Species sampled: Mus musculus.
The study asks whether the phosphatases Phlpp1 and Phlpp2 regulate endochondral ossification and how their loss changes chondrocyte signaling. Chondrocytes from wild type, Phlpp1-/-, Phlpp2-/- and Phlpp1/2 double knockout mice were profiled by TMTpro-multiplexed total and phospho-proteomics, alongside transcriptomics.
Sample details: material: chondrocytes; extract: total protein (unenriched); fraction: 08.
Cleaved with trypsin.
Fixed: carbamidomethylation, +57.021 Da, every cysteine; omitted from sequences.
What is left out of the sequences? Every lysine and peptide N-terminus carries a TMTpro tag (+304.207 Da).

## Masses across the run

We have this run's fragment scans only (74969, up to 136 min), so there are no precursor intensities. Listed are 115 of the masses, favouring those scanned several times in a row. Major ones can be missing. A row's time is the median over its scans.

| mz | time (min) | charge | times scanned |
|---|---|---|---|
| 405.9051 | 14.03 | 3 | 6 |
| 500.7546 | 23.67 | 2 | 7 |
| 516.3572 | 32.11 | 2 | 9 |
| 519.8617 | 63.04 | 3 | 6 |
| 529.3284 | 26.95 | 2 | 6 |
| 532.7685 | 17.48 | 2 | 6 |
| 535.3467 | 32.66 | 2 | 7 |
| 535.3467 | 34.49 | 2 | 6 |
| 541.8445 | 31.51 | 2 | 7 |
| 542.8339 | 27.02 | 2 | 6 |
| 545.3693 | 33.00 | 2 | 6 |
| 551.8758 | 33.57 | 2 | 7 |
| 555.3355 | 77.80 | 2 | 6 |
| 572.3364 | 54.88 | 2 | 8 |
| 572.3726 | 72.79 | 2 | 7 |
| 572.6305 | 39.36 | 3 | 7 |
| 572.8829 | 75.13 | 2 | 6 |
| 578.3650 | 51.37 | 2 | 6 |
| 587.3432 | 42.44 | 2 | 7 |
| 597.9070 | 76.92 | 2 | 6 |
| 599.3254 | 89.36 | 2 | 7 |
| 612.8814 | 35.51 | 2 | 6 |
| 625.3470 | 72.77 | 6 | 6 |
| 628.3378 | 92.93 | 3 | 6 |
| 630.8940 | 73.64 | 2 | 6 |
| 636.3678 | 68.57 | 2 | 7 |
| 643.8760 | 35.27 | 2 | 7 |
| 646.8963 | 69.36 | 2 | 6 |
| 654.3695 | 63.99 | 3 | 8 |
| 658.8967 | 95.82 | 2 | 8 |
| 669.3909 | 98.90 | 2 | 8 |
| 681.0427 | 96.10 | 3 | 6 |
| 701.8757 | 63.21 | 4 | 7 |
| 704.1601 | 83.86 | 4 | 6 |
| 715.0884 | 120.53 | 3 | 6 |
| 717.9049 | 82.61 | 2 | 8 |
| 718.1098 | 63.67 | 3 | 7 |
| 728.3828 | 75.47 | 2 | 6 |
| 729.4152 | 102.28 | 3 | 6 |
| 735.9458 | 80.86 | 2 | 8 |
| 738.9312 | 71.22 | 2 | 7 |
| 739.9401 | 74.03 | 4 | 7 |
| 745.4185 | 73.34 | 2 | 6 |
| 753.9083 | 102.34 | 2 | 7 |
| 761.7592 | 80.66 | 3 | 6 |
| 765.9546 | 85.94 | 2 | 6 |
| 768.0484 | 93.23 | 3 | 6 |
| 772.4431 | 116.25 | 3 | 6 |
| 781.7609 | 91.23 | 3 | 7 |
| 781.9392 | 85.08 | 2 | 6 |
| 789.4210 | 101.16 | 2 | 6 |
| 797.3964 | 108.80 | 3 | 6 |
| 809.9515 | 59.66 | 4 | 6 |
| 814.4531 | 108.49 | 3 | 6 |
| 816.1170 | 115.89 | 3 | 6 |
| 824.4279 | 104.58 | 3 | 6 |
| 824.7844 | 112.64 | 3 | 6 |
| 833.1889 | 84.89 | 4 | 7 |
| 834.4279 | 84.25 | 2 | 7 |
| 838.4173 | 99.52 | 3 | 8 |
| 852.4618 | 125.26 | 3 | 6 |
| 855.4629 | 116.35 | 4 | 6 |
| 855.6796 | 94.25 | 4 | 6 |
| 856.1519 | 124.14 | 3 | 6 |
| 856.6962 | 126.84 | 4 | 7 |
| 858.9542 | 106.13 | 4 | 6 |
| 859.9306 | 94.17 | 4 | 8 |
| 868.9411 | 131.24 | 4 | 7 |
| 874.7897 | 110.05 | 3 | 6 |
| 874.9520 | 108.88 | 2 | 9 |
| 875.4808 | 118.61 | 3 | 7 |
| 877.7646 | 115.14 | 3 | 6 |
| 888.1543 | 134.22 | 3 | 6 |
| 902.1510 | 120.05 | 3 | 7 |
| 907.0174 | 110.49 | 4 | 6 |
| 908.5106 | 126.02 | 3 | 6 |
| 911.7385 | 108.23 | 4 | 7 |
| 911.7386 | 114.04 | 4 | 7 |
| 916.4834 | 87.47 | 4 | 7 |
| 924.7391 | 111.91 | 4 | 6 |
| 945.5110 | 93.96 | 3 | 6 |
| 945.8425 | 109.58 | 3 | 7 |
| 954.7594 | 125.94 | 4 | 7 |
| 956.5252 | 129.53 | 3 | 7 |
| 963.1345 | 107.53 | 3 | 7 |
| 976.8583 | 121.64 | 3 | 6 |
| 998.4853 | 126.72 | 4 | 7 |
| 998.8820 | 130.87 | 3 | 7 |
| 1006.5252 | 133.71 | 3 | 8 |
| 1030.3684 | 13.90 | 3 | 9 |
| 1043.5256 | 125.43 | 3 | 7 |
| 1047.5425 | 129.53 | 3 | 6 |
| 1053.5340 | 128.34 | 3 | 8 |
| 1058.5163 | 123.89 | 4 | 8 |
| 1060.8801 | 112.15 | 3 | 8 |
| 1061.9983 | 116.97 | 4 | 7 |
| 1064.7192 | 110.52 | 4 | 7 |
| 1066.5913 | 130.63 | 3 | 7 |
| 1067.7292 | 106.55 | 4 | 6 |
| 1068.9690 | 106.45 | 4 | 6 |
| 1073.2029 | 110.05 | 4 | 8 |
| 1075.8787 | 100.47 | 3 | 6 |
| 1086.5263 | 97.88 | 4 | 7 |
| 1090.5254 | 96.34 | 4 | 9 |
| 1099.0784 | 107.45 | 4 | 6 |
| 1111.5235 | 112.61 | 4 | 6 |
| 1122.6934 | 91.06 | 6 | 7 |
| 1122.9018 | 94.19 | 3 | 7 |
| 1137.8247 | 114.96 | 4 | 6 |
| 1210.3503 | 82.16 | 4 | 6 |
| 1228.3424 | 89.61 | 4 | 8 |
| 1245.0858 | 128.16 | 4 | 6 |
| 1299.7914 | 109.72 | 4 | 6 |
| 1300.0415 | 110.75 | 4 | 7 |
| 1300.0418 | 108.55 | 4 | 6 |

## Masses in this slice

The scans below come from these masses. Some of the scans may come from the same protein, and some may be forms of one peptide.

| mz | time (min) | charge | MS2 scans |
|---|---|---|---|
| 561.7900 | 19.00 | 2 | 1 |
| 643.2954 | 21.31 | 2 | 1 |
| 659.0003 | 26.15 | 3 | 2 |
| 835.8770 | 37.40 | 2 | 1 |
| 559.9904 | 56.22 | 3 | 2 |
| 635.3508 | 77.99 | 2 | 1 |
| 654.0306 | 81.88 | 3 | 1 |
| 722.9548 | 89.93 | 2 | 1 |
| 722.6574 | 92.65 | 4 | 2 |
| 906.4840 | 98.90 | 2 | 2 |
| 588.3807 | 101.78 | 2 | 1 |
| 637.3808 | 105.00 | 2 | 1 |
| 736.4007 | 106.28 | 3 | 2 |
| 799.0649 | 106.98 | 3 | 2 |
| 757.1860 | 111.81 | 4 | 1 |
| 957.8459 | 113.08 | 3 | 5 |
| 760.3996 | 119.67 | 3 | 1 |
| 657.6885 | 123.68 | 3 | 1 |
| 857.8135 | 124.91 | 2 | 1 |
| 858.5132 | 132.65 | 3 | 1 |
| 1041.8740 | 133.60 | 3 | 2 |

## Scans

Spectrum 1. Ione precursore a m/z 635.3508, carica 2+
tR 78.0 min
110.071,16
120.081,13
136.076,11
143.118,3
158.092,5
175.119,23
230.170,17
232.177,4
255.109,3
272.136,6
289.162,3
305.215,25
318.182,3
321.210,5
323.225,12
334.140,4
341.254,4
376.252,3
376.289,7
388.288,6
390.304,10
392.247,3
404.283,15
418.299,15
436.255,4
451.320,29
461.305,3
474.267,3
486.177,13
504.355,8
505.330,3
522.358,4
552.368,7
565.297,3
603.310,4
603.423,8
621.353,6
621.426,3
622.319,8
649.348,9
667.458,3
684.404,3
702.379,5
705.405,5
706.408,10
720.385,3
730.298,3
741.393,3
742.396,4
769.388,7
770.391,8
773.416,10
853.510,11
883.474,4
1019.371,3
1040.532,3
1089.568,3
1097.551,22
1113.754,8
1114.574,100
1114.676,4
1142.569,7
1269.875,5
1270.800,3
Peptide: MEGFIVNR, 0.90
Identified fragments: 120.081 (Imm-F), 158.092 (y1-17), 175.119 (y1), 272.136 (y2-17), 289.162 (y2), 305.215 (tag ion), 436.255 (b1), 565.297 (b2), 622.319 (b3), 705.405 (y6), 741.393 (a4), 769.388 (b4)

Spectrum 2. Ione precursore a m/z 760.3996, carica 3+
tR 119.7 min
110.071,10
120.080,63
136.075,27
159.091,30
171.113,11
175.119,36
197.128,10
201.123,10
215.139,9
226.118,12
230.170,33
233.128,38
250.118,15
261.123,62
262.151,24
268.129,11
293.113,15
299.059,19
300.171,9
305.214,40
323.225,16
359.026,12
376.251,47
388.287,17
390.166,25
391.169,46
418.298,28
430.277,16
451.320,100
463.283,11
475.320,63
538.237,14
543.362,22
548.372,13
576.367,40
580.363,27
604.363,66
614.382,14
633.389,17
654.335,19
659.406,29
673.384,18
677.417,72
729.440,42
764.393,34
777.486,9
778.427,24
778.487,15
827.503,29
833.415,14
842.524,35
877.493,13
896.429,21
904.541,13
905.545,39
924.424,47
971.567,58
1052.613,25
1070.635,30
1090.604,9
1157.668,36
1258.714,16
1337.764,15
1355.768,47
Peptide: AVECCPTSVELWLALAR, 0.99
Identified fragments: 159.091 (Imm-W), 175.119 (y1), 305.214 (tag ion), 376.251 (b1), 430.277 (y4), 475.320 (b2), 543.362 (y5), 576.367 (a3), 604.363 (b3), 729.440 (y6), 764.393 (b4), 842.524 (y7), 896.429 (a5), 924.424 (b5), 971.567 (y8), 1070.635 (y9), 1157.668 (y10), 1258.714 (y11), 1337.764 (y12-18), 1355.768 (y12)

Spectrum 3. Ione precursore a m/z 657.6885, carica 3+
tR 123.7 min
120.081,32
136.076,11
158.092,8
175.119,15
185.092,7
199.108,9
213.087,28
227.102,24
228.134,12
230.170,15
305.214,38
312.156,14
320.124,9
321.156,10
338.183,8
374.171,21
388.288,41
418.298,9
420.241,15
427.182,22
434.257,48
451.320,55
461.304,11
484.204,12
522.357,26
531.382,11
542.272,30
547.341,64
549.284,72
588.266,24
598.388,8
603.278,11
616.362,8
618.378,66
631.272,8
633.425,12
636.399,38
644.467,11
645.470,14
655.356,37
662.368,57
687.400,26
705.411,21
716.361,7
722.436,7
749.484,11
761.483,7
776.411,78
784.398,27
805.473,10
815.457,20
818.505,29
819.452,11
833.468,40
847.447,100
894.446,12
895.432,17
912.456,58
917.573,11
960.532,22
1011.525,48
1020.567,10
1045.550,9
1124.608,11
Peptide: DEINALVQELGFYR, 0.99
Identified fragments: 120.081 (Imm-F), 136.076 (Imm-Y), 158.092 (y1-17), 175.119 (y1), 228.134 (internal-IN), 305.214 (tag ion), 321.156 (y2-17), 338.183 (y2), 420.241 (b1), 542.272 (y4), 549.284 (b2), 655.356 (y5), 662.368 (b3), 776.411 (b4), 784.398 (y6), 819.452 (a5), 847.447 (b5), 894.446 (y7-18), 895.432 (y7-17), 912.456 (y7), 960.532 (b6), 1011.525 (y8), 1124.608 (y9)

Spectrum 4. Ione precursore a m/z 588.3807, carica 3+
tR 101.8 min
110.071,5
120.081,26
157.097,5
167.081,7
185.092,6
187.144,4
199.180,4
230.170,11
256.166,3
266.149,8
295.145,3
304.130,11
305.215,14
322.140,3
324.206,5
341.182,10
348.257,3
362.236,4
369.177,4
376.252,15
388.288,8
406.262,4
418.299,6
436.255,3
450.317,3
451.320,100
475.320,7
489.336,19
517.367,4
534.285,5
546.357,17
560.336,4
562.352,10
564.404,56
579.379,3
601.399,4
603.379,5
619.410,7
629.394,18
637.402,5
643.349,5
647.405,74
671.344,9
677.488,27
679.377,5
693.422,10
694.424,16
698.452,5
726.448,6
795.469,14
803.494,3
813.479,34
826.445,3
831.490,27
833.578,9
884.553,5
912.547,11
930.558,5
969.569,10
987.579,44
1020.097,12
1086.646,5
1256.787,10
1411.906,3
Peptide: AIGTPSVGVLLK, 0.99
Identified fragments: 157.097 (internal-VG), 167.081 (internal-PS-18), 185.092 (internal-PS), 256.166 (internal-VGV), 305.215 (tag ion), 341.182 (internal-PSVG), 348.257 (a1), 376.252 (b1), 451.320 (y1), 489.336 (b2), 546.357 (b3), 564.404 (y2), 619.410 (a4), 629.394 (b4-18), 647.405 (b4), 677.488 (y3), 726.448 (b5-18), 803.494 (a6), 813.479 (b6-18), 831.490 (b6), 833.578 (y5), 912.547 (b7-18), 930.558 (b7), 969.569 (b8-18), 987.579 (b8), 1086.646 (b9), 1256.787 (y10-18)

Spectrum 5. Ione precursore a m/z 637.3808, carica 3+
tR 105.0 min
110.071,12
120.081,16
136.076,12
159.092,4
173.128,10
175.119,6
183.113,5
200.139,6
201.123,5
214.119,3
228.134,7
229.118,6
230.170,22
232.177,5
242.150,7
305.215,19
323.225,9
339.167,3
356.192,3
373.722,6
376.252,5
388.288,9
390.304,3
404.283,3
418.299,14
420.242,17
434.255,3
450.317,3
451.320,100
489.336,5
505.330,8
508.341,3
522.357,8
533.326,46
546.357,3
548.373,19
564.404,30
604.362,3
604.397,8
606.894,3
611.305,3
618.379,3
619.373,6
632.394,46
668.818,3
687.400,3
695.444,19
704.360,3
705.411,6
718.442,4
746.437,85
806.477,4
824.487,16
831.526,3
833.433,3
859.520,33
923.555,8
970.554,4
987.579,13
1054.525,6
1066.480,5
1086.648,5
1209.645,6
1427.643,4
Peptide: DIVNLQVEMIK, 0.99
Identified fragments: 200.139 (internal-NL-28), 201.123 (internal-VE-28), 214.119 (internal-VN), 228.134 (internal-NL), 229.118 (internal-VE), 242.150 (internal-LQ), 305.215 (tag ion), 356.192 (internal-NLQ), 420.242 (b1), 451.320 (y1), 505.330 (a2), 533.326 (b2), 564.404 (y2), 604.397 (a3), 632.394 (b3), 695.444 (y3), 718.442 (a4), 746.437 (b4), 806.477 (y4-18), 824.487 (y4), 831.526 (a5), 859.520 (b5), 923.555 (y5), 970.554 (b6-17), 987.579 (b6), 1086.648 (b7)

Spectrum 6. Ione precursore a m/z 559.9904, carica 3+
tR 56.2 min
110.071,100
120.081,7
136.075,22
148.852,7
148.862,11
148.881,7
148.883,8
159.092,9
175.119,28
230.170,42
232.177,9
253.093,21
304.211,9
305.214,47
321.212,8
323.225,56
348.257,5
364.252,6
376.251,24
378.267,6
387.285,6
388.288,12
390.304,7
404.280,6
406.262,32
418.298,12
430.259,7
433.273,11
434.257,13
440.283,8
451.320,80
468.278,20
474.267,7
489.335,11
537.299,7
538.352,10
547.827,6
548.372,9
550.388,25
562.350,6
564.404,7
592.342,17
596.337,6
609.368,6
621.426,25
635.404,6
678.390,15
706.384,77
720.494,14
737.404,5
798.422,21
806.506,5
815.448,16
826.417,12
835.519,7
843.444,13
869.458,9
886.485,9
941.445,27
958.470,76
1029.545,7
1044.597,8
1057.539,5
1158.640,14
Peptide: TWNHDVAVK, 0.99
Identified fragments: 110.071 (Imm-H), 159.092 (Imm-W), 253.093 (internal-HD), 305.214 (tag ion), 378.267 (a1), 406.262 (b1), 451.320 (y1), 550.388 (y2), 592.342 (b2), 621.426 (y3), 678.390 (a3), 706.384 (b3), 720.494 (y4), 815.448 (a4), 826.417 (b4-17), 835.519 (y5), 843.444 (b4), 941.445 (b5-17), 958.470 (b5), 1029.545 (a6), 1057.539 (b6)

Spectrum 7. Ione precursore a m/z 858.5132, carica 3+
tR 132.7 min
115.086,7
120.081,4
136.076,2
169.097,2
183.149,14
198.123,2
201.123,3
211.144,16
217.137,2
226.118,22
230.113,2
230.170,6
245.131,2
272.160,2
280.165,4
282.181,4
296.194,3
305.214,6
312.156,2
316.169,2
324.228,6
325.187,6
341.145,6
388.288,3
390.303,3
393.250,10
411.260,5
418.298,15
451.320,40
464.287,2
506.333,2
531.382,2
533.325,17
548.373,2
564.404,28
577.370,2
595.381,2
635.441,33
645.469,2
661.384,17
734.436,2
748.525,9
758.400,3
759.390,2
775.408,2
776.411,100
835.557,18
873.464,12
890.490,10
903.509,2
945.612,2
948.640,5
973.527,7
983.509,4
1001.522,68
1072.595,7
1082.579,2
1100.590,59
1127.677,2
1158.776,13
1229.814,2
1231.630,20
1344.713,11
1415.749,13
Peptide: IN(+0.98)QDPQVMLAPLISIALK, 0.99
Identified fragments: 169.097 (internal-AP), 183.149 (internal-PL-28), 198.123 (internal-PQ-28), 201.123 (internal-IS), 211.144 (internal-PL), 217.137 (internal-ML-28), 226.118 (internal-PQ), 245.131 (internal-ML), 272.160 (internal-SIA), 282.181 (internal-LAP), 305.214 (tag ion), 316.169 (internal-MLA), 324.228 (internal-PLI), 325.187 (internal-PQV), 341.145 (internal-QDP), 390.303 (a1), 411.260 (internal-PLIS), 418.298 (b1), 451.320 (y1), 533.325 (b2), 564.404 (y2), 595.381 (internal-PLISIA), 635.441 (y3), 661.384 (b3), 748.525 (y4), 758.400 (b4-18), 759.390 (b4-17), 776.411 (b4), 835.557 (y5), 873.464 (b5), 948.640 (y6), 973.527 (a6), 983.509 (b6-18), 1001.522 (b6), 1072.595 (a7), 1082.579 (b7-18), 1100.590 (b7), 1158.776 (y8), 1229.814 (y9), 1231.630 (b8), 1344.713 (b9), 1415.749 (b10)

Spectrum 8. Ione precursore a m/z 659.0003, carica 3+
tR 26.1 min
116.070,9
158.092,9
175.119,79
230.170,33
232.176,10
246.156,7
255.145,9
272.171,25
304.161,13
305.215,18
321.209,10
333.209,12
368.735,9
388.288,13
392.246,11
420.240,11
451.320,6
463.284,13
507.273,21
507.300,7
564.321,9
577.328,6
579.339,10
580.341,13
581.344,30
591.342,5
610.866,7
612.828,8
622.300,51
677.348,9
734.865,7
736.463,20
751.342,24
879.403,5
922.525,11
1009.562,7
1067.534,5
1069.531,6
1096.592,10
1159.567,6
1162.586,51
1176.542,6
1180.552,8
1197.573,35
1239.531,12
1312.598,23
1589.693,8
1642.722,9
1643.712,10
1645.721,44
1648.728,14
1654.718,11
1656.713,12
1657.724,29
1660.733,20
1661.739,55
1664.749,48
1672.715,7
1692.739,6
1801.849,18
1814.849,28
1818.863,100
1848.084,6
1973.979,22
Peptide: SDDEQSSADKER, 0.99
Identified fragments: 158.092 (y1-17), 175.119 (y1), 304.161 (y2), 305.215 (tag ion), 368.735 (y3^2), 392.246 (b1), 507.273 (b2), 612.828 (y8^2), 622.300 (b3), 677.348 (y9^2), 734.865 (y10^2), 736.463 (y3), 751.342 (b4), 879.403 (b5), 922.525 (y5), 1009.562 (y6), 1096.592 (y7), 1239.531 (b9)

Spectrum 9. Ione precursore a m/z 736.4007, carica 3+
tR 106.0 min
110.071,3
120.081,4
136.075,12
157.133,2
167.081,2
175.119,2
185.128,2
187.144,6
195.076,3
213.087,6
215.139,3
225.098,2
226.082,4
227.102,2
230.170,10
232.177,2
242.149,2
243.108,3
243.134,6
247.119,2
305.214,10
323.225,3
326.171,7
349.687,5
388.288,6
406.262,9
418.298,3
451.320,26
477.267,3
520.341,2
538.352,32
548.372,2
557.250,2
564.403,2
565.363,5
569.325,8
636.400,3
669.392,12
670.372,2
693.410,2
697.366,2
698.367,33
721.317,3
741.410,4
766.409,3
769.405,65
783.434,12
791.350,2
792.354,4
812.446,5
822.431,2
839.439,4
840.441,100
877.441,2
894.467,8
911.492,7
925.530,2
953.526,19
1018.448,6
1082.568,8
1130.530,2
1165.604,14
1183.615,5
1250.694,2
Peptide: TYEAALETIQNMSK, 0.99
Identified fragments: 136.075 (Imm-Y), 157.133 (internal-AL-28), 185.128 (internal-AL), 187.144 (internal-TI-28), 215.139 (internal-TI), 242.149 (internal-IQ), 243.108 (internal-QN), 243.134 (internal-LE), 305.214 (tag ion), 406.262 (b1), 451.320 (y1), 520.341 (y2-18), 538.352 (y2), 569.325 (b2), 669.392 (y3), 670.372 (a3), 698.367 (b3), 741.410 (a4), 766.409 (y4-17), 769.405 (b4), 783.434 (y4), 812.446 (a5), 822.431 (b5-18), 840.441 (b5), 894.467 (y5-17), 911.492 (y5), 925.530 (a6), 953.526 (b6), 1082.568 (b7), 1165.604 (b8-18), 1183.615 (b8)

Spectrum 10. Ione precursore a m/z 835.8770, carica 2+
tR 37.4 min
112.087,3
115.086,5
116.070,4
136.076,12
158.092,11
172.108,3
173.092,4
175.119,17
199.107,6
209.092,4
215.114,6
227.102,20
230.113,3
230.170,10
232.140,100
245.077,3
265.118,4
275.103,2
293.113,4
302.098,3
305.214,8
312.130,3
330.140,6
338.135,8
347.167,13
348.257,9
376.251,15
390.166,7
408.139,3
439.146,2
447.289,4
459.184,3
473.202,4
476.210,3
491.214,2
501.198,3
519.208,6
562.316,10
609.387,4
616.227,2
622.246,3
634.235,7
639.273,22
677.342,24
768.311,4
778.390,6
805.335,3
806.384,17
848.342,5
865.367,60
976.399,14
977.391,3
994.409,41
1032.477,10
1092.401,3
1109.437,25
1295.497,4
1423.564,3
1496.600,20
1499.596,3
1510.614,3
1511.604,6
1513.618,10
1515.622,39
Peptide: AADDEPEYEDGR, 0.99
Identified fragments: 112.087 (Imm-R-17), 136.076 (Imm-Y), 158.092 (y1-17), 175.119 (y1), 199.107 (internal-EP-28), 209.092 (internal-EP-18), 215.114 (y2-17), 227.102 (internal-EP), 232.140 (y2), 245.077 (internal-DE), 265.118 (internal-EY-28), 275.103 (internal-EY-18), 293.113 (internal-EY), 302.098 (internal-ADD), 305.214 (tag ion), 330.140 (y3-17), 347.167 (y3), 348.257 (a1), 376.251 (b1), 390.166 (internal-PEY), 408.139 (internal-YED), 447.289 (b2), 459.184 (y4-17), 476.210 (y4), 519.208 (internal-EPEY), 562.316 (b3), 622.246 (y5-17), 634.235 (internal-PEYED), 639.273 (y5), 677.342 (b4), 768.311 (y6), 778.390 (a5), 806.384 (b5), 848.342 (y7-17), 865.367 (y7), 976.399 (y8-18), 977.391 (y8-17), 994.409 (y8), 1032.477 (b7), 1092.401 (y9-17), 1109.437 (y9), 1295.497 (y11)

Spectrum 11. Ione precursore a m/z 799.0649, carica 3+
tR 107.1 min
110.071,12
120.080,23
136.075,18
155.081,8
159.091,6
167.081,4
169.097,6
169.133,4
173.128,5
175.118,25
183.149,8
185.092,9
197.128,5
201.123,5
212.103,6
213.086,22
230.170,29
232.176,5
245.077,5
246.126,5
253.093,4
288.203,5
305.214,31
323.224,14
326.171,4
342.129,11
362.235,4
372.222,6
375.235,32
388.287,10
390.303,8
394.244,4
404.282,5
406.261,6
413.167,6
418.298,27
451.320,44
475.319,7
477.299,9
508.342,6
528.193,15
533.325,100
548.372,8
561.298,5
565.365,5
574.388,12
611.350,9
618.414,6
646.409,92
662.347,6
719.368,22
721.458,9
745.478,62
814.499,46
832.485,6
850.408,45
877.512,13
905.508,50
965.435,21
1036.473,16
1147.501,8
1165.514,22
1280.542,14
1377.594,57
Peptide: LDIVCIPDEADMGTADSLR, 0.99
Identified fragments: 173.128 (internal-SL-28), 175.118 (y1), 185.092 (internal-PD-28), 201.123 (internal-SL), 213.086 (internal-PD), 245.077 (internal-DE), 288.203 (y2), 305.214 (tag ion), 326.171 (internal-IPD), 342.129 (internal-PDE), 375.235 (y3), 390.303 (a1), 413.167 (internal-PDEA), 418.298 (b1), 528.193 (internal-PDEAD), 533.325 (b2), 561.298 (y5), 618.414 (a3), 646.409 (b3), 662.347 (y6), 719.368 (y7), 745.478 (b4), 850.408 (y8), 877.512 (a5), 905.508 (b5), 965.435 (y9), 1036.473 (y10), 1147.501 (y11-18), 1165.514 (y11), 1280.542 (y12), 1377.594 (y13)

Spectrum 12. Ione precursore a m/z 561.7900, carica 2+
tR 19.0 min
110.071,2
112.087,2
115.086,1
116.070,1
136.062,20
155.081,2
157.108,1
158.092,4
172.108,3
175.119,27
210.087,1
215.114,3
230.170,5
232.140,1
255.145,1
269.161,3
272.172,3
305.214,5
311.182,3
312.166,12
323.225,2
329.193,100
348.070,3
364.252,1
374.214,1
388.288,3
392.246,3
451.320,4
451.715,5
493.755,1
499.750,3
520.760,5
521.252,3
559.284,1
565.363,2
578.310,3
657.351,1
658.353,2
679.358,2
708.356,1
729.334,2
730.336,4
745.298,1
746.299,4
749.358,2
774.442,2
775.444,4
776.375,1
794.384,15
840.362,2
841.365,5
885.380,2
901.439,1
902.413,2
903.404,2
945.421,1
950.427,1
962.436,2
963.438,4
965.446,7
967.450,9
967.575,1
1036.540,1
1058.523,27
Peptide: SGETDPGR, 0.90
Identified fragments: 112.087 (Imm-R-17), 155.081 (internal-PG), 157.108 (y1-18), 158.092 (y1-17), 175.119 (y1), 215.114 (y2-17), 232.140 (y2), 305.214 (tag ion), 311.182 (y3-18), 312.166 (y3-17), 329.193 (y3), 364.252 (a1), 392.246 (b1), 578.310 (b3), 679.358 (b4), 776.375 (b5-18), 794.384 (b5)

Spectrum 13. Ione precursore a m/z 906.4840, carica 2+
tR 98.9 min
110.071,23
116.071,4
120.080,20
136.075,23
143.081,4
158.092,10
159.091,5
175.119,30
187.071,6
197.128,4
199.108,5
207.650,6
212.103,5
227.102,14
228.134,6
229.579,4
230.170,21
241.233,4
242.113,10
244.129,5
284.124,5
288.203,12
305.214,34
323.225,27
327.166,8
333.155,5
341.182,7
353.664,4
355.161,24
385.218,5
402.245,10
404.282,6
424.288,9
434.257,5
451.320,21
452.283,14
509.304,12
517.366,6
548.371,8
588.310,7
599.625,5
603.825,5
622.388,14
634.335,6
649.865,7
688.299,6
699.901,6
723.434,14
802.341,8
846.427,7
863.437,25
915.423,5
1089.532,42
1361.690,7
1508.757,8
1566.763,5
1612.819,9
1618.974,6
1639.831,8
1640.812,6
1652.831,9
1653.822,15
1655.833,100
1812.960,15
Peptide: FGLTPEQFGENLR, 0.99
Identified fragments: 120.080 (Imm-F), 158.092 (y1-17), 175.119 (y1), 288.203 (y2), 305.214 (tag ion), 333.155 (internal-QFG), 355.161 (internal-PEQ), 385.218 (y3-17), 402.245 (y3), 424.288 (a1), 452.283 (b1), 509.304 (b2), 588.310 (y5), 622.388 (b3), 723.434 (b4), 863.437 (y7), 1089.532 (y9)

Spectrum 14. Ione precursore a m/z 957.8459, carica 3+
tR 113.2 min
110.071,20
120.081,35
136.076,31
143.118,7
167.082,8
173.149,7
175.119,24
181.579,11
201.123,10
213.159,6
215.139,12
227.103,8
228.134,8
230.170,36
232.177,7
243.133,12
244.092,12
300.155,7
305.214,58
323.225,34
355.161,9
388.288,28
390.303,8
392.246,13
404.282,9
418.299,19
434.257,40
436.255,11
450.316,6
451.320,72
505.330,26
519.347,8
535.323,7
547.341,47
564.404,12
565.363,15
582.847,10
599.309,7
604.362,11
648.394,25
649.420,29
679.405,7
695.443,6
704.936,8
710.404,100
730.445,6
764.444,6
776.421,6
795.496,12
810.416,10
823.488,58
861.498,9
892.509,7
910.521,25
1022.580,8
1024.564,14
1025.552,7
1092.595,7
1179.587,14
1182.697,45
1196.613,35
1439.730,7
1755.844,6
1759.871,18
Peptide: no reliable match

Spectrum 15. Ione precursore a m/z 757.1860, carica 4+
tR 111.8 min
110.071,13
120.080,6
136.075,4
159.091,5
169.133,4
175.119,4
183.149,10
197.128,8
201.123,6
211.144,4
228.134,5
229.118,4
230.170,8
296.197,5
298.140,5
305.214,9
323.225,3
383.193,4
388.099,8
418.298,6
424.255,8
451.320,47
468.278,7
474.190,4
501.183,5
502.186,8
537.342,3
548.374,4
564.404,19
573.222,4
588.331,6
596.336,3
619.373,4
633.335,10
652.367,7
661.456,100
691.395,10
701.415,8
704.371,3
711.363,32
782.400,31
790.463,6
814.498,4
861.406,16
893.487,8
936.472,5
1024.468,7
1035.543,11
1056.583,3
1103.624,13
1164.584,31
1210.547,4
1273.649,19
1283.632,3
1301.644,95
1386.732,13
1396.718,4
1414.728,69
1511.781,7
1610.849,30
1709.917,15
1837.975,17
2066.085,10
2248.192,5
Peptide: YQDAPGVEHIPVVQIDLSVPLK, 0.99
Identified fragments: 110.071 (Imm-H), 136.075 (Imm-Y), 169.133 (internal-PV-28), 183.149 (internal-IP-28), 197.128 (internal-PV), 201.123 (internal-LS), 211.144 (internal-IP), 228.134 (internal-VQ), 229.118 (internal-VE), 296.197 (internal-PVV), 305.214 (tag ion), 383.193 (internal-PGVE), 424.255 (internal-PVVQ), 451.320 (y1), 468.278 (b1), 537.342 (internal-PVVQI), 564.404 (y2), 596.336 (b2), 633.335 (internal-PGVEHI), 652.367 (internal-PVVQID), 661.456 (y3), 711.363 (b3), 782.400 (b4), 936.472 (b6), 1035.543 (b7), 1164.584 (b8), 1273.649 (a9), 1283.632 (b9-18), 1301.644 (b9), 1386.732 (a10), 1396.718 (b10-18), 1414.728 (b10), 1511.781 (b11), 1610.849 (b12), 1709.917 (b13), 1837.975 (b14), 2066.085 (b16), 2248.192 (b18-18)

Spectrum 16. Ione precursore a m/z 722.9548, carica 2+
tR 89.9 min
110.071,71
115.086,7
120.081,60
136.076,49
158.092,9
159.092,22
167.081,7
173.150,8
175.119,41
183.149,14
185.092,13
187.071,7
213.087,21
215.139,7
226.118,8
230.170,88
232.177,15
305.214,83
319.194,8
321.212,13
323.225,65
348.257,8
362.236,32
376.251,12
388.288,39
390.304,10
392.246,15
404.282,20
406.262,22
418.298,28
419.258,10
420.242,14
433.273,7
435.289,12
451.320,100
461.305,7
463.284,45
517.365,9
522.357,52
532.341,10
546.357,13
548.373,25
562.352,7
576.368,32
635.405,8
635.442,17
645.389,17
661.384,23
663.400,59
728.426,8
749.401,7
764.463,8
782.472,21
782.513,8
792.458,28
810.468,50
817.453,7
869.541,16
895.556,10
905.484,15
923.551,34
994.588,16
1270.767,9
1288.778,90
Peptide: GTLSFIAK, 0.99
Identified fragments: 120.081 (Imm-F), 305.214 (tag ion), 362.236 (b1), 435.289 (a2), 451.320 (y1), 463.284 (b2), 522.357 (y2), 548.373 (a3), 576.368 (b3), 635.405 (a4), 635.442 (y3), 645.389 (b4-18), 663.400 (b4), 782.472 (a5), 782.513 (y4), 792.458 (b5-18), 810.468 (b5), 869.541 (y5), 895.556 (a6), 923.551 (b6), 994.588 (b7)

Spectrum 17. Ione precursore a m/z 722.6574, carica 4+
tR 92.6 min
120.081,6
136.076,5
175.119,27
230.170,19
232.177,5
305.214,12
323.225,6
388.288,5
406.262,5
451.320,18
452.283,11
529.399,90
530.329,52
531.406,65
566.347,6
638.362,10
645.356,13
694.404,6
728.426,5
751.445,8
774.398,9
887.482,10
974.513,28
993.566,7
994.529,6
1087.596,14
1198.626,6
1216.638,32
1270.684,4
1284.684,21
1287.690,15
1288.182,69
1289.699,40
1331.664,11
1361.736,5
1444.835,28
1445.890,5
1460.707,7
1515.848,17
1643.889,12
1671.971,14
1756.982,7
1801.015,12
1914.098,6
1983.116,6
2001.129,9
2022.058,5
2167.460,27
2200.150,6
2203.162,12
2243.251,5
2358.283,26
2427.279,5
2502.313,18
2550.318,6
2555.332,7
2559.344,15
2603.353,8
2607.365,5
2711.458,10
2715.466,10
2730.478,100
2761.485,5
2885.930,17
Peptide: KEEKEDEISLEDLIER, 0.99
Identified fragments: 175.119 (y1), 305.214 (tag ion), 530.329 (y4), 645.356 (y5), 774.398 (y6), 887.482 (y7), 974.513 (y8), 1087.596 (y9), 1198.626 (y10-18), 1216.638 (y10), 1331.664 (y11), 1460.707 (y12), 1671.971 (b6), 1801.015 (b7), 1914.098 (b8), 1983.116 (b9-18), 2001.129 (b9), 2022.058 (y14), 2243.251 (b11), 2358.283 (b12)

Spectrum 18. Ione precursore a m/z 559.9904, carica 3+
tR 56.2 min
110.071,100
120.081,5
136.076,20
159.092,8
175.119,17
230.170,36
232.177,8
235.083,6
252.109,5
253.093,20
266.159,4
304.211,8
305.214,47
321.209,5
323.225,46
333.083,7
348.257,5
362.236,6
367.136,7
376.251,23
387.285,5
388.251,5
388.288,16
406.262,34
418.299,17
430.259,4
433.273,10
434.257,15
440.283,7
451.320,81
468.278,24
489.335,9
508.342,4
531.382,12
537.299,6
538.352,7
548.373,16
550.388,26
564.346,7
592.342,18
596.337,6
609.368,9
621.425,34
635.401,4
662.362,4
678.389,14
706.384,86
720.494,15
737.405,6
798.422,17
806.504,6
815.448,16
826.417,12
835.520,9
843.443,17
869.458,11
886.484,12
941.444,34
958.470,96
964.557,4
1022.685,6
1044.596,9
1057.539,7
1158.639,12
Same precursor as scan 6 and at about the same time. Recurring here: that scan's b4, b5, b6, y1, y2, y3, y4 and y5.
Peptide: TWNHDVAVK, 0.99
Identified fragments: 110.071 (Imm-H), 159.092 (Imm-W), 252.109 (internal-NH), 253.093 (internal-HD), 305.214 (tag ion), 367.136 (internal-NHD), 406.262 (b1), 451.320 (y1), 550.388 (y2), 564.346 (a2), 592.342 (b2), 621.425 (y3), 678.389 (a3), 706.384 (b3), 720.494 (y4), 815.448 (a4), 826.417 (b4-17), 835.520 (y5), 843.443 (b4), 941.444 (b5-17), 958.470 (b5), 1057.539 (b6)

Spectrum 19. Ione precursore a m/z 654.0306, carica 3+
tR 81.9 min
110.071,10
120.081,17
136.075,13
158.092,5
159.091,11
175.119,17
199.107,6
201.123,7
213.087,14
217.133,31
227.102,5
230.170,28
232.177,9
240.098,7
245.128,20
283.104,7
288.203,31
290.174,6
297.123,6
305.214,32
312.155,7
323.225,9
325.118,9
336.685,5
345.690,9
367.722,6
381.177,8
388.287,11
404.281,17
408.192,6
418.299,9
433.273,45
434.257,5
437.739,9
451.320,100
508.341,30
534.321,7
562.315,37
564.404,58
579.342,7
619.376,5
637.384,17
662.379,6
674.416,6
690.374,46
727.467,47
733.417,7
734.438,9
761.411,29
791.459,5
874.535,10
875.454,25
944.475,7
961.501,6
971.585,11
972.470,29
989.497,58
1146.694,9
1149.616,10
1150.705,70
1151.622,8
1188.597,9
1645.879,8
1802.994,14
Peptide: QEQANNPFYIK, 0.99
Identified fragments: 120.081 (Imm-F), 136.075 (Imm-Y), 217.133 (internal-PF-28), 245.128 (internal-PF), 305.214 (tag ion), 408.192 (internal-PFY), 433.273 (b1), 451.320 (y1), 534.321 (a2), 562.315 (b2), 564.404 (y2), 662.379 (a3), 690.374 (b3), 727.467 (y3), 733.417 (a4), 761.411 (b4), 874.535 (y4), 875.454 (b5), 961.501 (a6), 971.585 (y5), 972.470 (b6-17), 989.497 (b6)

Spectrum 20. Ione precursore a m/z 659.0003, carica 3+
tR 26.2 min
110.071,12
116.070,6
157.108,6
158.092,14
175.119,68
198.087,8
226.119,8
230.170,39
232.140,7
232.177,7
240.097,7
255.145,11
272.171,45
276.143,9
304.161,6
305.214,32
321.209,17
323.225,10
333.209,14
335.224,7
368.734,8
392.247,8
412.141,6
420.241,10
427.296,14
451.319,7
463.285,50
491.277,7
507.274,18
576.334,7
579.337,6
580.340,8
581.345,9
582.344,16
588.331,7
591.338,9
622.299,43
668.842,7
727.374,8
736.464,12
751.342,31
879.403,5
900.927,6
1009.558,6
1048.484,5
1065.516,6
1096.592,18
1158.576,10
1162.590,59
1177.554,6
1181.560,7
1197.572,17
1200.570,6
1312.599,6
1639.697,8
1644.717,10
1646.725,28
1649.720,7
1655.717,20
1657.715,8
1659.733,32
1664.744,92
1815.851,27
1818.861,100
The same precursor as scan 8 and at about the same time. Recurring here: scan 8's b4, b5, y1, y2, y3, y3^2, y6 and y7.
Peptide: SDDEQSSADKER, 0.99
Identified fragments: 157.108 (y1-18), 158.092 (y1-17), 175.119 (y1), 304.161 (y2), 305.214 (tag ion), 368.734 (y3^2), 392.247 (b1), 507.274 (b2), 622.299 (b3), 668.842 (y9-17^2), 736.464 (y3), 751.342 (b4), 879.403 (b5), 1009.558 (y6), 1096.592 (y7)

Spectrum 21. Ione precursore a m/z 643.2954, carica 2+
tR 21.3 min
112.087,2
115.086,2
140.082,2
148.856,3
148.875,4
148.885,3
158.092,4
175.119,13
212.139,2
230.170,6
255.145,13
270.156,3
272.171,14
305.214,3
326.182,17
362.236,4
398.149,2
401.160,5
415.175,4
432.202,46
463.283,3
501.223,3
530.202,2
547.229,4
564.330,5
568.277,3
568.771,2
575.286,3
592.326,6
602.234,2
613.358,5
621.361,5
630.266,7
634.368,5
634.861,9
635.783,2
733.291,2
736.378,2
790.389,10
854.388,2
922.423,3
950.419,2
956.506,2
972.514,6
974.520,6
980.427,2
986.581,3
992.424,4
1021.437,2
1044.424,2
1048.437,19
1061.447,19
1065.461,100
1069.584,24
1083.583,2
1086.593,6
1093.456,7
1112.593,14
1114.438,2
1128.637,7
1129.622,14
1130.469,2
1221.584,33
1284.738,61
Peptide: GTEM(+15.99)DCPR, 0.99
Identified fragments: 112.087 (Imm-R-17), 158.092 (y1-17), 175.119 (y1), 255.145 (y2-17), 272.171 (y2), 305.214 (tag ion), 362.236 (b1), 415.175 (y3-17), 432.202 (y3), 463.283 (b2), 530.202 (y4-17), 547.229 (y4), 564.330 (a3), 592.326 (b3), 630.266 (y5-64), 790.389 (b5-64), 854.388 (b5), 950.419 (b6-64), 1093.456 (b7-18)

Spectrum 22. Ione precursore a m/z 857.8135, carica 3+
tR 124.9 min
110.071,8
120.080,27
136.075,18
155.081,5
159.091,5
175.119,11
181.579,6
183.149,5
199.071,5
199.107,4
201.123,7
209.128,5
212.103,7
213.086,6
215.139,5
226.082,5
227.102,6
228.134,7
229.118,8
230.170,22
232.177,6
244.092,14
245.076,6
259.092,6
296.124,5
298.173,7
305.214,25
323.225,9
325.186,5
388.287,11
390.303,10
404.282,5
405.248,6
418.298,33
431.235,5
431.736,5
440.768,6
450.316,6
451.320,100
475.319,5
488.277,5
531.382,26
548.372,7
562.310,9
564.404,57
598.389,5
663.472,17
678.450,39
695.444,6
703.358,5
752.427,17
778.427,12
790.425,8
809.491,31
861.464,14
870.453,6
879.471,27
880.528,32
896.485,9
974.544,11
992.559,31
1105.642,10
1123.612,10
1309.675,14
Peptide: LLFMANEADLDEELVIK, 0.99
Identified fragments: 120.080 (Imm-F), 201.123 (internal-DL-28), 226.082 (internal-NE-18), 229.118 (internal-DL), 244.092 (internal-NE), 245.076 (internal-DE), 259.092 (internal-EE), 305.214 (tag ion), 390.303 (a1), 418.298 (b1), 451.320 (y1), 531.382 (b2), 564.404 (y2), 663.472 (y3), 678.450 (b3), 809.491 (b4), 880.528 (b5), 1123.612 (b7), 1309.675 (b9)

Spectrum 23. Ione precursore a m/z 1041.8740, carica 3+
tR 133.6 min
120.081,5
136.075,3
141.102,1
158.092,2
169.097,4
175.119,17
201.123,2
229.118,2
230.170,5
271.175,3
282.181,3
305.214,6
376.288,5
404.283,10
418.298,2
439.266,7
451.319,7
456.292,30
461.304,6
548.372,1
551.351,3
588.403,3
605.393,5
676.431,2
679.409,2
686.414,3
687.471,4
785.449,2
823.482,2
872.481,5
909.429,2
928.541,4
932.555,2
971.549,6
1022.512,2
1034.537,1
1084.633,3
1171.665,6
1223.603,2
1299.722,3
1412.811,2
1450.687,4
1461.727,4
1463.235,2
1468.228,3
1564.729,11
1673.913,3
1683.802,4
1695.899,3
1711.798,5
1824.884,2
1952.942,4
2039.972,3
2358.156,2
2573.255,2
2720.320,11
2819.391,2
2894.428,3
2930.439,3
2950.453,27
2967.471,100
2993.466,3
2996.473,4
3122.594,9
Peptide: VFQSNANYAENFIQSIVSTVEPALR, carrying a sodium ion in place of a proton (+21.982 Da) at an undetermined site, 0.90
Identified fragments: 120.081 (Imm-F), 136.075 (Imm-Y), 141.102 (internal-PA-28), 158.092 (y1-17), 169.097 (internal-PA), 175.119 (y1), 201.123 (internal-SI), 229.118 (internal-VE), 271.175 (y2-17), 282.181 (internal-PAL), 305.214 (tag ion), 376.288 (a1), 404.283 (b1), 439.266 (y4-17), 456.292 (y4), 551.351 (b2), 679.409 (b3), 785.449 (y7), 872.481 (y8), 971.549 (y9), 1084.633 (y10), 1171.665 (y11), 1299.722 (y12), 1412.811 (y13), 1450.687 (b10), 1564.729 (b11), 1673.913 (y15), 1683.802 (a12), 1711.798 (b12), 1824.884 (b13), 1952.942 (b14), 2039.972 (b15), 2358.156 (y21), 2573.255 (y23), 2720.320 (y24), 2819.391 (b23-17)

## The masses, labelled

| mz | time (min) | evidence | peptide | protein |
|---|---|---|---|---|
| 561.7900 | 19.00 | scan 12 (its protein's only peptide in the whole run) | SGETDPGR | Ophn1 (rests on one peptide) |
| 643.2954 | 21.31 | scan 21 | GTEM(+15.99)DCPR | Ripk3 |
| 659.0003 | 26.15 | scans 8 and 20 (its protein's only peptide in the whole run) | SDDEQSSADKER | Arnt (rests on one peptide) |
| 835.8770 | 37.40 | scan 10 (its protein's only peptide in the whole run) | AADDEPEYEDGR | Dnmt3a (rests on one peptide) |
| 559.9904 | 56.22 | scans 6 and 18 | TWNHDVAVK | Ripk3 |
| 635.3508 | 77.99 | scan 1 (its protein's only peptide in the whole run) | MEGFIVNR | Ptgr1 (rests on one peptide) |
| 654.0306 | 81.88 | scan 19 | QEQANNPFYIK | Ap3d1 |
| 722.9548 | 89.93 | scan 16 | GTLSFIAK | Ap3d1 |
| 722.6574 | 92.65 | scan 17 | KEEKEDEISLEDLIER | Zc3h15 |
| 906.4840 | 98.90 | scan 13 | FGLTPEQFGENLR | Supt6h |
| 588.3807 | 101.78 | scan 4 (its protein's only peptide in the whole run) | AIGTPSVGVLLK | Fry (rests on one peptide) |
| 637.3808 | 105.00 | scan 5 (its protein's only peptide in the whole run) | DIVNLQVEMIK | Nedd1 (rests on one peptide) |
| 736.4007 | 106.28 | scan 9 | TYEAALETIQNMSK | Psmd11 |
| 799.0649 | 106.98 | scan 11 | LDIVCIPDEADMGTADSLR | Eif2b3 |
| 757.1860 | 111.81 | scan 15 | YQDAPGVEHIPVVQIDLSVPLK | Ap3d1 |
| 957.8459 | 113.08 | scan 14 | not assigned | - |
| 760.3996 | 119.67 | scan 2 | AVECCPTSVELWLALAR | Prpf6 |
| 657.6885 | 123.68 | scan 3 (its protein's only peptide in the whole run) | DEINALVQELGFYR | Selenom (rests on one peptide) |
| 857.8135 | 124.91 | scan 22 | LLFMANEADLDEELVIK | Eif2b3 |
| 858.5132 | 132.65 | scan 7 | IN(+0.98)QDPQVMLAPLISIALK | Pgm1 |
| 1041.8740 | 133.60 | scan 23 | VFQSNANYAENFIQSIVSTVEPALR and a sodium ion in place of a proton (+21.982 Da), position not fixed by the fragments | Pgm1 |

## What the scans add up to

- Scans 6, 18 and 21: 2 peptides of Receptor-interacting serine/threonine-protein kinase 3 (Ripk3, Q9QZL0). These scans cover residues 43-51 and 329-336 of its 486 residues.
- Scans 7 and 23: 2 peptides of Phosphoglucomutase-1 (Pgm1, Q9D0F9). These scans cover residues 28-52 and 528-545 of its 562 residues.
- Scans 11 and 22: 2 peptides of Translation initiation factor eIF2B subunit gamma (Eif2b3, B1AUN2). These scans cover residues 73-91 and 167-183 of its 452 residues.
- Scans 15, 16 and 19: 3 peptides of AP-3 complex subunit delta-1 (Ap3d1, O54774). These scans cover residues 674-684, 693-714 and 1065-1072 of its 1199 residues.